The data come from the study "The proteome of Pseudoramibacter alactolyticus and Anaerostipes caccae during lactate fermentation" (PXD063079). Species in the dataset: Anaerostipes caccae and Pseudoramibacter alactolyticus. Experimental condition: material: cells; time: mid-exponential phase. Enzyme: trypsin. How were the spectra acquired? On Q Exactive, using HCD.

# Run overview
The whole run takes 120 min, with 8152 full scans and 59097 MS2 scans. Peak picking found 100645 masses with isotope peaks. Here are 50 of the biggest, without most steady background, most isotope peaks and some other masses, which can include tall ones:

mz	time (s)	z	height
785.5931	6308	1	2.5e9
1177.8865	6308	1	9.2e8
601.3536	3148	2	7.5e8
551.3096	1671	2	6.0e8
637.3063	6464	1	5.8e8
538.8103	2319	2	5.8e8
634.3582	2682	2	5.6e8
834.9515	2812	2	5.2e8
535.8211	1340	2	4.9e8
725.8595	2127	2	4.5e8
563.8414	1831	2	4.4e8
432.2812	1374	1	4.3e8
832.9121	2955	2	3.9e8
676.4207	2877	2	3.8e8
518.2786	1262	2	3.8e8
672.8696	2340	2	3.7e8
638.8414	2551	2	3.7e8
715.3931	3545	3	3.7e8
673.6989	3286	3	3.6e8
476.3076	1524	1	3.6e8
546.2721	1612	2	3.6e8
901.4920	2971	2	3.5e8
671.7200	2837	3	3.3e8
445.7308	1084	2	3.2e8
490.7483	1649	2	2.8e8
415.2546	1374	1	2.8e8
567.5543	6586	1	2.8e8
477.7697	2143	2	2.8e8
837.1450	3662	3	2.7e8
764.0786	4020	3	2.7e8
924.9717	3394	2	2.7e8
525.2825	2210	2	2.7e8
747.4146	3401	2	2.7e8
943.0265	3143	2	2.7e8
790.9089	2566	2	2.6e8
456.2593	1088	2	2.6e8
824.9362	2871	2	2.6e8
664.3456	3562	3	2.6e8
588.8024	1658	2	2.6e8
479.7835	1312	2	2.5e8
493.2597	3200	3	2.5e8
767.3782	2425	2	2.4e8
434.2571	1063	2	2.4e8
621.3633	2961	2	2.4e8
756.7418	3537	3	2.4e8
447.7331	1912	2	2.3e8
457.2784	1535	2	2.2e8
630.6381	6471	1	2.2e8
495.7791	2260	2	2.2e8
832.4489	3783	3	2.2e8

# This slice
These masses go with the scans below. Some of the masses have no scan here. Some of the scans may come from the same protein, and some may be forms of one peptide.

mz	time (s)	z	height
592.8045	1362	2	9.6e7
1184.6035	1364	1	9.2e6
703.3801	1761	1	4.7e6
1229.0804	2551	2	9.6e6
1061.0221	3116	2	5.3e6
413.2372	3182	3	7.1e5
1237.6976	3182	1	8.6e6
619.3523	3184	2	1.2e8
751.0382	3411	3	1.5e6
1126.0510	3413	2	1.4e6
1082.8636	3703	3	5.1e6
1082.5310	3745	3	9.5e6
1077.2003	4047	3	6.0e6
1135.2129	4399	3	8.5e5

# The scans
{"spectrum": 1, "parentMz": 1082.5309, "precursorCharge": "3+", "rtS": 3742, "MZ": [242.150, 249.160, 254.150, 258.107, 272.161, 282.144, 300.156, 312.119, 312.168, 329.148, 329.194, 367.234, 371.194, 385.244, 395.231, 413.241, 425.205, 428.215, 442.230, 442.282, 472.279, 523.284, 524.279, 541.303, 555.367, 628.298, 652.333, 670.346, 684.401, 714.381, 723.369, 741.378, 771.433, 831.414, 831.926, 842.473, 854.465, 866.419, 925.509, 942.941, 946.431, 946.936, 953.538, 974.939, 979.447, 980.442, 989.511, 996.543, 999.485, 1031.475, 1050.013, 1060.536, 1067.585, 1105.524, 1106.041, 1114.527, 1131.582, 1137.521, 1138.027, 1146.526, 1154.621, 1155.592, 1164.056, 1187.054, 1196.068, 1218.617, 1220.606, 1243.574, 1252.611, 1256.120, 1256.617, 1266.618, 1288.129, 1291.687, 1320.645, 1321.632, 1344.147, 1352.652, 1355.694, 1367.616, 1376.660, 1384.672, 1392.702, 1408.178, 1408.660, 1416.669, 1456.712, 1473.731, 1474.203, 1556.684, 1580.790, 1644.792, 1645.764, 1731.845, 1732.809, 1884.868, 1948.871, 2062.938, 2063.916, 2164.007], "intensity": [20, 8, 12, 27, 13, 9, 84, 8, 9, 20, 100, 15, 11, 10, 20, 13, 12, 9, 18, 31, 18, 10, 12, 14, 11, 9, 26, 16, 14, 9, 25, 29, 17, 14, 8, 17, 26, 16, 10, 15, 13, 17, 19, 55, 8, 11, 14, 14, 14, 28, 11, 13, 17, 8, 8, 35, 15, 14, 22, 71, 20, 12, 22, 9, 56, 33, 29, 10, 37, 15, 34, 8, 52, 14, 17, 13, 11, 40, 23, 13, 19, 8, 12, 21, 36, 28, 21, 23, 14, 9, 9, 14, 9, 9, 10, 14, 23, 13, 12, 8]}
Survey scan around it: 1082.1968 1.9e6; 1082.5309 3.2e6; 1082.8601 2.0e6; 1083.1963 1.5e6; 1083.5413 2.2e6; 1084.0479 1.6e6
Annotated peaks: 242.150 [IQ internal], 258.107 [QE internal], 272.161 [a3], 282.144 [b3-H2O], 300.156 [b3], 312.168 [y3-NH3], 329.148 [QEA internal], 329.194 [y3], 371.194 [IQE internal], 385.244 [a4], 395.231 [b4-H2O], 413.241 [b4], 442.230 [IQEA internal], 442.282 [y4], 523.284 [b5-H2O], 524.279 [b5-NH3], 541.303 [b5], 555.367 [y5], 652.333 [b6-H2O], 670.346 [b6], 684.401 [y6], 723.369 [b7-H2O], 741.378 [b7], 771.433 [y7], 842.473 [y8], 854.465 [b8], 866.419 [y17²⁺], 925.509 [y9-CH4SO], 942.941 [y19-CH4SO²⁺], 946.431 [y18²⁺], 946.936 [y18²⁺ M+1], 953.538 [b9], 974.939 [y19²⁺], 989.511 [y9], 996.543 [y10-CH4SO], 999.485 [y20-CH4SO²⁺], 1031.475 [y20²⁺], 1060.536 [y10], 1067.585 [y11-CH4SO], 1114.527 [y22-CH4SO²⁺], 1131.582 [y11], 1137.521 [y22-H2O²⁺], 1138.027 [y22-NH3²⁺], 1146.526 [y22²⁺], 1154.621 [y12-CH4SO], 1164.056 [y23-CH4SO²⁺], 1187.054 [y23-H2O²⁺], 1196.068 [y23²⁺], 1218.617 [y12], 1220.606 [y24-CH4SO²⁺], 1243.574 [y24-H2O²⁺], 1252.611 [y24²⁺], 1256.120 [y25-CH4SO²⁺], 1256.617 [y25-CH4SO²⁺ M+1], 1288.129 [y25²⁺], 1291.687 [y13-CH4SO], 1320.645 [y26-CH4SO²⁺], 1344.147 [y26-NH3²⁺], 1352.652 [y26²⁺], 1355.694 [y13], 1384.672 [y27-CH4SO²⁺], 1408.178 [y27-NH3²⁺], 1416.669 [y27²⁺], 1456.712 [y14], 1580.790 [y16-CH4SO], 1644.792 [y16], 1731.845 [y17], 1884.868 [y19-CH4SO], 1948.871 [y19]
Peptide call: EGIIQEALVETIGC(+57.02)SGMTHSAAM(+15.99)ASEILPGR at M+1, probability 0.99
Source protein: NIF system FeS cluster assembly NifU N-terminal domain-containing protein (ANACAC_01372, B0MCT0, Anaerostipes caccae)

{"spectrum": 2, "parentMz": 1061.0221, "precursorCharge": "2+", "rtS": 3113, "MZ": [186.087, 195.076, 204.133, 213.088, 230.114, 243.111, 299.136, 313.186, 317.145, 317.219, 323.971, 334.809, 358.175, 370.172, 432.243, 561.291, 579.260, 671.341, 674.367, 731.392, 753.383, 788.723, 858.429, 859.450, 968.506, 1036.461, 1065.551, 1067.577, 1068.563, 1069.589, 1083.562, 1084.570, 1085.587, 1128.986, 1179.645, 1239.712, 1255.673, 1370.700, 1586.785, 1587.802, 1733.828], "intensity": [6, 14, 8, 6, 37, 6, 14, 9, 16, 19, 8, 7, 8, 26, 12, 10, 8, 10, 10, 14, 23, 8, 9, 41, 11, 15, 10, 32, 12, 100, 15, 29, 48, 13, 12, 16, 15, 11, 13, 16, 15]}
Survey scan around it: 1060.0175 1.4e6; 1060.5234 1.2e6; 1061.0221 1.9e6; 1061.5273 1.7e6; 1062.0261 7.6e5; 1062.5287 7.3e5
Annotated peaks: 186.087 [GAG internal], 204.133 [y2], 213.088 [b2-NH3], 230.114 [b2], 299.136 [b3-H2O], 317.145 [b3], 317.219 [y3], 370.172 [b4-H2O], 432.243 [y4], 561.291 [y5], 674.367 [y6], 731.392 [y7], 858.429 [y17-H2O²⁺], 859.450 [y9], 1036.461 [b10], 1067.577 [y11-H2O], 1068.563 [y11-NH3], 1085.587 [y11], 1255.673 [y13], 1370.700 [y14], 1586.785 [y16], 1733.828 [y17]
Peptide call: TQSAFSEDGLP(+15.99)IGAGLEDLGK, probability 0.75
Source protein: NIF system FeS cluster assembly NifU N-terminal domain-containing protein (ANACAC_01372, B0MCT0, Anaerostipes caccae), if the peptide is right

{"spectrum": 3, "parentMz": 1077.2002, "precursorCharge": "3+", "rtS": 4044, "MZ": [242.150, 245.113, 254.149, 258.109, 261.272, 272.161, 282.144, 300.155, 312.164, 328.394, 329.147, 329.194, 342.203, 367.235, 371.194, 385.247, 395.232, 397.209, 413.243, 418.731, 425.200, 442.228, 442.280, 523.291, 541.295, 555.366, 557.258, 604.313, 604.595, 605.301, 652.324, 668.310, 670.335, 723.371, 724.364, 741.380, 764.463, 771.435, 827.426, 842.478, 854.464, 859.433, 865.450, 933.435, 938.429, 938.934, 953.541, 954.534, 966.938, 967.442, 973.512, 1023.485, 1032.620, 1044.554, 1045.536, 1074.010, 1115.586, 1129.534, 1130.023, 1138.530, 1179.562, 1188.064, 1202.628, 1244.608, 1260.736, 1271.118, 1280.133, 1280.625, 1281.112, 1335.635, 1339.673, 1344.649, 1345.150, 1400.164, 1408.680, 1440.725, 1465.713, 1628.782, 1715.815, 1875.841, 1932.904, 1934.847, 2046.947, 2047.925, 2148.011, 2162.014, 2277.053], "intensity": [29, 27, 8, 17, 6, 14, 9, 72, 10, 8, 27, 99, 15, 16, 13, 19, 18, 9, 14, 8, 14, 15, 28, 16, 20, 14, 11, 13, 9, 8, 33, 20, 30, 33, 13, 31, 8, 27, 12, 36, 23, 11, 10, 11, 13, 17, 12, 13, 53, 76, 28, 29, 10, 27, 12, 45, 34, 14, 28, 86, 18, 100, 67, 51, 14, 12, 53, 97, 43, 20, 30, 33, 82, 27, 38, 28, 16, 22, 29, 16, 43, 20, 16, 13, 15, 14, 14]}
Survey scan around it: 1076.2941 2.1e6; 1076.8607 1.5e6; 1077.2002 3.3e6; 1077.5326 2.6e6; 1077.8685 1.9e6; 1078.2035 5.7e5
Annotated peaks: 242.150 [IQ internal], 258.109 [QE internal], 272.161 [a3], 282.144 [b3-H2O], 300.155 [b3], 312.164 [y3-NH3], 329.147 [QEA internal], 329.194 [y3], 342.203 [LVE internal], 371.194 [IQE internal], 385.247 [a4], 395.232 [b4-H2O], 413.243 [b4], 442.228 [IQEA internal], 442.280 [y4], 523.291 [b5-H2O], 541.295 [b5], 555.366 [y5], 652.324 [b6-H2O], 670.335 [b6], 723.371 [b7-H2O], 724.364 [b7-NH3], 741.380 [b7], 771.435 [y7], 842.478 [y8], 854.464 [b8], 938.429 [y18²⁺], 938.934 [y18²⁺ M+1], 953.541 [b9], 966.938 [y19²⁺], 967.442 [y19²⁺ M+1], 973.512 [y9], 1023.485 [y20²⁺], 1044.554 [y10], 1074.010 [y21²⁺], 1115.586 [y11], 1129.534 [y22-H2O²⁺], 1130.023 [y22-NH3²⁺], 1138.530 [y22²⁺], 1179.562 [y23-NH3²⁺], 1188.064 [y23²⁺], 1202.628 [y12], 1244.608 [y24²⁺], 1271.118 [y25-H2O²⁺], 1280.133 [y25²⁺], 1280.625 [y25²⁺ M+1], 1335.635 [y26-H2O²⁺], 1339.673 [y13], 1344.649 [y26²⁺], 1345.150 [y26²⁺ M+1], 1400.164 [y27-NH3²⁺], 1408.680 [y27²⁺], 1440.725 [y14], 1628.782 [y16], 1715.815 [y17], 1875.841 [y18], 1932.904 [y19]
Peptide call: EGIIQEALVETIGC(+57.02)SGMTHSAAMASEILPGR at M+1, probability 0.99
Source protein: NIF system FeS cluster assembly NifU N-terminal domain-containing protein (ANACAC_01372, B0MCT0, Anaerostipes caccae)

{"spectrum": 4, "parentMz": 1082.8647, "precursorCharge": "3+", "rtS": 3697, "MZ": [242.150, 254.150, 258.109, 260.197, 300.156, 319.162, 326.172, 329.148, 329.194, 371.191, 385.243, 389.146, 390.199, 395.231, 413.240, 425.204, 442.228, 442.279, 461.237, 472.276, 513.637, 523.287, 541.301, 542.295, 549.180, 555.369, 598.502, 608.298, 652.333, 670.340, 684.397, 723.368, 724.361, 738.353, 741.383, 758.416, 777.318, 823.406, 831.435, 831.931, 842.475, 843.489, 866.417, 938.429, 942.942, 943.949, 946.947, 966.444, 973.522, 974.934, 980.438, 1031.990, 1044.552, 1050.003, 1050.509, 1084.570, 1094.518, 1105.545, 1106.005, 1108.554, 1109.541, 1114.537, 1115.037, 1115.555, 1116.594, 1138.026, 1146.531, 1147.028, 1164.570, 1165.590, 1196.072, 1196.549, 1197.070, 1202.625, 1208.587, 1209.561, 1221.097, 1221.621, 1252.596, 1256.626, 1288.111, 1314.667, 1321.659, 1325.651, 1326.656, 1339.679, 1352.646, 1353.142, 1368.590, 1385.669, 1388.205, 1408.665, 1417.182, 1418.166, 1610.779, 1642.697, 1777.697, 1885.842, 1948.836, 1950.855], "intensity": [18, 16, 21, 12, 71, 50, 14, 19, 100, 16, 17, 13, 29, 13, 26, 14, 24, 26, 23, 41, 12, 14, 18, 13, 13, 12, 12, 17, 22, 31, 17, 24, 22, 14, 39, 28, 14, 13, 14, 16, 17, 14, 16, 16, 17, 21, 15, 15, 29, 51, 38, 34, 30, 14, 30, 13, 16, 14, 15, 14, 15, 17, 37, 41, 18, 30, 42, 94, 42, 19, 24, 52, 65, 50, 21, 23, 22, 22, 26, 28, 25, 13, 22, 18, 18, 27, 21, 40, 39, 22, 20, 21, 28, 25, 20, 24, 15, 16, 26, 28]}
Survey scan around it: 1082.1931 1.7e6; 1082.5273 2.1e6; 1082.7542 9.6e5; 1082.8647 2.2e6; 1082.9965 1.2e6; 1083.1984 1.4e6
Annotated peaks: 300.156 [b3], 329.148 [QEA internal], 329.194 [y3], 371.191 [IQE internal], 385.243 [a4], 395.231 [b4-H2O], 413.240 [b4], 442.228 [IQEA internal], 442.279 [y4], 523.287 [b5-H2O], 541.301 [b5], 555.369 [y5], 652.333 [b6-H2O], 670.340 [b6], 684.397 [y6], 723.368 [b7-H2O], 724.361 [b7-NH3], 741.383 [b7], 842.475 [y8], 866.417 [y17²⁺], 942.942 [y19-CH4SO²⁺], 973.522 [y9], 974.934 [y19²⁺], 1044.552 [y10], 1138.026 [y22-NH3²⁺], 1146.531 [y22²⁺], 1147.028 [y22²⁺ M+1], 1165.590 [b11-H2O], 1196.072 [y23²⁺], 1202.625 [y12], 1252.596 [y24²⁺], 1288.111 [y25²⁺], 1321.659 [y13-H2O], 1339.679 [y13], 1352.646 [y26²⁺], 1353.142 [y26²⁺ M+1], 1948.836 [y19]
Peptide call: EGIIQEALVETIGC(+57.02)SGM(+15.99)THSAAMASEILPGR at M+2, probability 0.98
Source protein: NIF system FeS cluster assembly NifU N-terminal domain-containing protein (ANACAC_01372, B0MCT0, Anaerostipes caccae)

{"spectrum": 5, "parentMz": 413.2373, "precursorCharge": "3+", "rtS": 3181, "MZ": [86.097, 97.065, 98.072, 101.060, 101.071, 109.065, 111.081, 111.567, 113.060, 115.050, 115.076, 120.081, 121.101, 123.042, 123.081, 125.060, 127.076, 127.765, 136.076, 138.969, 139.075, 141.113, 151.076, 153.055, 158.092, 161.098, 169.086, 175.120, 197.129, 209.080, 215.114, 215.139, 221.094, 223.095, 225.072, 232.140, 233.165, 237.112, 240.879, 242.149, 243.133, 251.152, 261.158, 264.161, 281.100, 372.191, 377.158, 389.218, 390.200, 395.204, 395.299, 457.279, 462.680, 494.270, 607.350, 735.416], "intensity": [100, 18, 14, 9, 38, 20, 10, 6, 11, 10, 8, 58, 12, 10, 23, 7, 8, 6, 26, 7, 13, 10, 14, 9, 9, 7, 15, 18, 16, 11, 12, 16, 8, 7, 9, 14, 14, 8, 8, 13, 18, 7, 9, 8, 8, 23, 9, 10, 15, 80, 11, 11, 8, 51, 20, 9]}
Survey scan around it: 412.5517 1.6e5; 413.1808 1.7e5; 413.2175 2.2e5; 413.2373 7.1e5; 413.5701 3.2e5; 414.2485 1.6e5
Annotated peaks: 86.097 [imm(L/I)], 101.071 [imm(Q)], 120.081 [imm(F)], 136.076 [imm(Y)], 158.092 [y1-NH3], 175.120 [y1], 215.114 [y2-NH3], 215.139 [a2], 221.094 [YG internal], 232.140 [y2], 233.165 [LF-CO internal], 242.149 [LQ internal], 243.133 [b2], 261.158 [LF internal], 372.191 [b3-H2O], 389.218 [FLQ internal], 390.200 [b3], 395.204 [y3], 494.270 [y4], 607.350 [y5], 735.416 [y6]
Peptide call: ELFLQIVYGR, probability 0.99
Source protein: NIF system FeS cluster assembly NifU N-terminal domain-containing protein (ANACAC_01372, B0MCT0, Anaerostipes caccae)

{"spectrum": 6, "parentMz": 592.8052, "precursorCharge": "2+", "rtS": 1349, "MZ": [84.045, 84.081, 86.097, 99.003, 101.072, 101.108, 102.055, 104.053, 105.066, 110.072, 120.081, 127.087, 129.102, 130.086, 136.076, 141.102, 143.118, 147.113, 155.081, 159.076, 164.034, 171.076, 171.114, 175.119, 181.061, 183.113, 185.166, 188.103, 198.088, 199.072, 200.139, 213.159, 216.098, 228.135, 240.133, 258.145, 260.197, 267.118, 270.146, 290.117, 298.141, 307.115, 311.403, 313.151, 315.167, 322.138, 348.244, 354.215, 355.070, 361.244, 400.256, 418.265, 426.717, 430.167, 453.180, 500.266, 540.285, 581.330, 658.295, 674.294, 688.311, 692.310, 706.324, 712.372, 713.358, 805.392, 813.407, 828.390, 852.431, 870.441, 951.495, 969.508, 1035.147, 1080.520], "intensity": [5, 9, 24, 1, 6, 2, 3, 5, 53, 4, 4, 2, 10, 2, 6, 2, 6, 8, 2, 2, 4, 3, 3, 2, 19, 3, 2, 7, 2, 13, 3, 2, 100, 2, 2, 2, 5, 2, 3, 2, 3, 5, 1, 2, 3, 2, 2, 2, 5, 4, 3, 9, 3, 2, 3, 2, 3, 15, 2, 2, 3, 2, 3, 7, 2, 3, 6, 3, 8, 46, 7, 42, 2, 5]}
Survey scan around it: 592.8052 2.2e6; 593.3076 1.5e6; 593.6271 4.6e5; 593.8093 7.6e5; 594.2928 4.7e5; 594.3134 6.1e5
Annotated peaks: 84.045 [imm(Q-NH3)], 84.081 [imm(K-NH3)], 86.097 [imm(L/I)], 101.072 [imm(Q)], 101.108 [imm(K)], 104.053 [imm(M)], 129.102 [y1-H2O], 130.086 [y1-NH3], 136.076 [imm(Y)], 147.113 [y1], 159.076 [GT internal], 188.103 [a2], 198.088 [b2-H2O], 199.072 [b2-NH3], 200.139 [QV-CO internal], 216.098 [b2], 228.135 [QV internal], 240.133 [VGT-H2O internal], 258.145 [VGT internal], 260.197 [y2], 290.117 [GTM internal], 298.141 [b3-NH3], 315.167 [b3], 322.138 [YGT internal], 361.244 [y3], 400.256 [y4-H2O], 418.265 [y4], 426.717 [y8-H2O²⁺], 453.180 [GTMY internal], 540.285 [y10-H2O²⁺], 581.330 [y5], 712.372 [y6], 852.431 [y8-H2O], 870.441 [y8], 951.495 [y9-H2O], 969.508 [y9]
Peptide call: SQVGTMYGTLK, probability 0.99
Source protein: NIF system FeS cluster assembly NifU N-terminal domain-containing protein (ANACAC_01372, B0MCT0, Anaerostipes caccae)

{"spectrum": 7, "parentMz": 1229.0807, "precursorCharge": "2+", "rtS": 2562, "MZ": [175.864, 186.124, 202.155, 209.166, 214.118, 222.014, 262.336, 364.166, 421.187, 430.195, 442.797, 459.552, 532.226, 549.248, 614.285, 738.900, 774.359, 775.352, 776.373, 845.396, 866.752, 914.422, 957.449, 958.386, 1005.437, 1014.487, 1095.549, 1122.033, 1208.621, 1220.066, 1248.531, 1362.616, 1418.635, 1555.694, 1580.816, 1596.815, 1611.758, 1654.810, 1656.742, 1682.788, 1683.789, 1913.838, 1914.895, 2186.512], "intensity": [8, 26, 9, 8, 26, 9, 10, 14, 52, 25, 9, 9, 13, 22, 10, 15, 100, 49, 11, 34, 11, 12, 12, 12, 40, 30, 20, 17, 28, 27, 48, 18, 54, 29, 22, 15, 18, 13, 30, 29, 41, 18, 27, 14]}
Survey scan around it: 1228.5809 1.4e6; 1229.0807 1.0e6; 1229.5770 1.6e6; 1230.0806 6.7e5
Annotated peaks: 186.124 [a2], 214.118 [b2], 364.166 [y3], 421.187 [y4], 430.195 [b4], 532.226 [y5-NH3], 549.248 [y5], 774.359 [y7], 845.396 [y8], 957.449 [y18²⁺], 1005.437 [y9], 1095.549 [b11], 1122.033 [y21²⁺], 1208.621 [b12], 1220.066 [parent-NH3²⁺], 1248.531 [y11], 1418.635 [y13], 1555.694 [y14], 1611.758 [b15], 1654.810 [a16], 1656.742 [y15], 1682.788 [b16], 1683.789 [b16 M+1]
Peptide call: NVTDISGLTHGIGWC(+57.02)APQQGGC(+57.02)K at M+1, probability 0.99
Source protein: NIF system FeS cluster assembly NifU N-terminal domain-containing protein (ANACAC_01372, B0MCT0, Anaerostipes caccae)

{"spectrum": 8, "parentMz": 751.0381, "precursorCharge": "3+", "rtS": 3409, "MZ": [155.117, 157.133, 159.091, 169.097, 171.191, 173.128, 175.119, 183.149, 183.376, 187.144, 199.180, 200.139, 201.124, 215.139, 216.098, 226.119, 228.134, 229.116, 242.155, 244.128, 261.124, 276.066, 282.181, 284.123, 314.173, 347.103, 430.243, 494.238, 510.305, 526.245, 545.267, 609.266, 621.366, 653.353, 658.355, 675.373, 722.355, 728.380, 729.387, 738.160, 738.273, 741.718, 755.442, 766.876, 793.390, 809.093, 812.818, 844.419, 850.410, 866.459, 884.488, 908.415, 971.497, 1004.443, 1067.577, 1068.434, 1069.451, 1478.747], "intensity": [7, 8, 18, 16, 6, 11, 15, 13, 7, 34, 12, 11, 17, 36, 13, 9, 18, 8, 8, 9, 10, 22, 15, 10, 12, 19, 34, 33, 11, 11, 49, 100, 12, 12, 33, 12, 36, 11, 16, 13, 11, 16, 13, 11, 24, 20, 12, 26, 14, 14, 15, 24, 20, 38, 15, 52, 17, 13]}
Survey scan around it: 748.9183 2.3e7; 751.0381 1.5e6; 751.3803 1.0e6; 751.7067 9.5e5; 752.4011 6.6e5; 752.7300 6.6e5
Annotated peaks: 175.119 [y1], 187.144 [a2], 215.139 [b2], 314.173 [LEA internal], 347.103 [C(+57.02)DA internal], 430.243 [y4-CH4SO], 494.238 [y4], 545.267 [y5-CH4SO], 609.266 [y5], 658.355 [y6-CH4SO], 722.355 [y6], 729.387 [y7-CH4SO], 755.442 [b7], 793.390 [y7], 844.419 [y8-CH4SO], 908.415 [y8], 971.497 [b9], 1004.443 [y9-CH4SO], 1067.577 [b10-NH3], 1068.434 [y9]
Peptide call: TILEALNTDLVC(+57.02)DAIN(+0.98)TAM(+15.99)R, probability 0.99
Source protein: NIF system FeS cluster assembly NifU N-terminal domain-containing protein (ANACAC_01372, B0MCT0, Anaerostipes caccae)

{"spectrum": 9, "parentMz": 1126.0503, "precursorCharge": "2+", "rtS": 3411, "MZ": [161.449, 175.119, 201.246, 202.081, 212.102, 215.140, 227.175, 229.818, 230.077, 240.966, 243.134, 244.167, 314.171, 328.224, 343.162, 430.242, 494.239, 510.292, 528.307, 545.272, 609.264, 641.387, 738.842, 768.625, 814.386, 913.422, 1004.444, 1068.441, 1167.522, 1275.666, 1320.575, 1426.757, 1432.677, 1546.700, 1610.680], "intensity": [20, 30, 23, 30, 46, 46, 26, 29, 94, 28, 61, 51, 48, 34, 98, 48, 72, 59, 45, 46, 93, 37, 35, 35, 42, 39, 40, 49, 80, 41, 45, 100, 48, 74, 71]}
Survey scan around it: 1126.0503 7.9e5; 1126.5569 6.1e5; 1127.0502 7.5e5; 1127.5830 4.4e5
Same neutral mass as scan 8, at another charge and at about the same time. Shared peaks include scan 8's b2, y1, y4, y5 and y9.
Annotated peaks: 175.119 [y1], 215.140 [b2], 314.171 [LEA internal], 328.224 [b3], 430.242 [y4-CH4SO], 494.239 [y4], 510.292 [b5-H2O], 528.307 [b5], 545.272 [y5-CH4SO], 609.264 [y5], 641.387 [b6], 1004.444 [y9-CH4SO], 1068.441 [y9], 1167.522 [y10], 1432.677 [y13-CH4SO]
Peptide call: TILEALNTDLVC(+57.02)DAIN(+0.98)TAM(+15.99)R, probability 0.90
Source protein: NIF system FeS cluster assembly NifU N-terminal domain-containing protein (ANACAC_01372, B0MCT0, Anaerostipes caccae)

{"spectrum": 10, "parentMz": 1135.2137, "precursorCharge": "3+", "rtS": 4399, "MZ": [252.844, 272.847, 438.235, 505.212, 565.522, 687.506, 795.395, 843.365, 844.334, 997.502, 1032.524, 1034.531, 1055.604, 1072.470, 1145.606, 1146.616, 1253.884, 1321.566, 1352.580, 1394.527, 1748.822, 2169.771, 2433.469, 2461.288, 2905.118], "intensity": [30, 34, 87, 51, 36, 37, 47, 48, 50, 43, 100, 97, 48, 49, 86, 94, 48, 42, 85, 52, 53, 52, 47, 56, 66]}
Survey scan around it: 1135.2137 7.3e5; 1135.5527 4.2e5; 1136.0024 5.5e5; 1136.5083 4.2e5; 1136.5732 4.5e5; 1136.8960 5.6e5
Annotated peaks: 438.235 [y4], 795.395 [y7-NH3], 1032.524 [y9], 1072.470 [b9], 1145.606 [y10], 1146.616 [y10 M+1]
Peptide call: YLEM(+15.99)AEGYVTGIALDEEDQIIGYQFVSFGK at M+2, probability 0.60
Source protein: NIF system FeS cluster assembly NifU N-terminal domain-containing protein (ANACAC_01372, B0MCT0, Anaerostipes caccae), if the peptide is right

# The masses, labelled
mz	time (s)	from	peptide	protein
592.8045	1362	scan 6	SQVGTMYGTLK	NIF system FeS cluster assembly NifU N-terminal domain-containing protein (B0MCT0)
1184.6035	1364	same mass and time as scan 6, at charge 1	SQVGTMYGTLK	NIF system FeS cluster assembly NifU N-terminal domain-containing protein (B0MCT0)
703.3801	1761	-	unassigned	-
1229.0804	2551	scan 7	NVTDISGLTHGIGWC(+57.02)APQQGGC(+57.02)K at M+1	NIF system FeS cluster assembly NifU N-terminal domain-containing protein (B0MCT0)
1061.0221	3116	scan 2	TQSAFSEDGLP(+15.99)IGAGLEDLGK (uncertain)	NIF system FeS cluster assembly NifU N-terminal domain-containing protein (B0MCT0), if the peptide is right
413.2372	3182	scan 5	ELFLQIVYGR	NIF system FeS cluster assembly NifU N-terminal domain-containing protein (B0MCT0)
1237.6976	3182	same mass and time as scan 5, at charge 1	ELFLQIVYGR	NIF system FeS cluster assembly NifU N-terminal domain-containing protein (B0MCT0)
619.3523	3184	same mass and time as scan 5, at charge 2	ELFLQIVYGR	NIF system FeS cluster assembly NifU N-terminal domain-containing protein (B0MCT0)
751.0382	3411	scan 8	TILEALNTDLVC(+57.02)DAIN(+0.98)TAM(+15.99)R	NIF system FeS cluster assembly NifU N-terminal domain-containing protein (B0MCT0)
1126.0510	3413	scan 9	TILEALNTDLVC(+57.02)DAIN(+0.98)TAM(+15.99)R	NIF system FeS cluster assembly NifU N-terminal domain-containing protein (B0MCT0)
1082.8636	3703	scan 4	EGIIQEALVETIGC(+57.02)SGM(+15.99)THSAAMASEILPGR at M+2	NIF system FeS cluster assembly NifU N-terminal domain-containing protein (B0MCT0)
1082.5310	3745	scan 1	EGIIQEALVETIGC(+57.02)SGMTHSAAM(+15.99)ASEILPGR at M+1	NIF system FeS cluster assembly NifU N-terminal domain-containing protein (B0MCT0)
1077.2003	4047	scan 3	EGIIQEALVETIGC(+57.02)SGMTHSAAMASEILPGR at M+1	NIF system FeS cluster assembly NifU N-terminal domain-containing protein (B0MCT0)
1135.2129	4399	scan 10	YLEM(+15.99)AEGYVTGIALDEEDQIIGYQFVSFGK at M+2 (uncertain)	NIF system FeS cluster assembly NifU N-terminal domain-containing protein (B0MCT0), if the peptide is right

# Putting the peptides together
- Scans 1, 3, 4, 5, 6, 7, 8 and 9: 5 peptides of NIF system FeS cluster assembly NifU N-terminal domain-containing protein (ANACAC_01372, B0MCT0, Anaerostipes caccae). These scans cover residues 35-57, 64-124 and 149-159 of its 230 residues. Scans 2 and 10 may belong here too.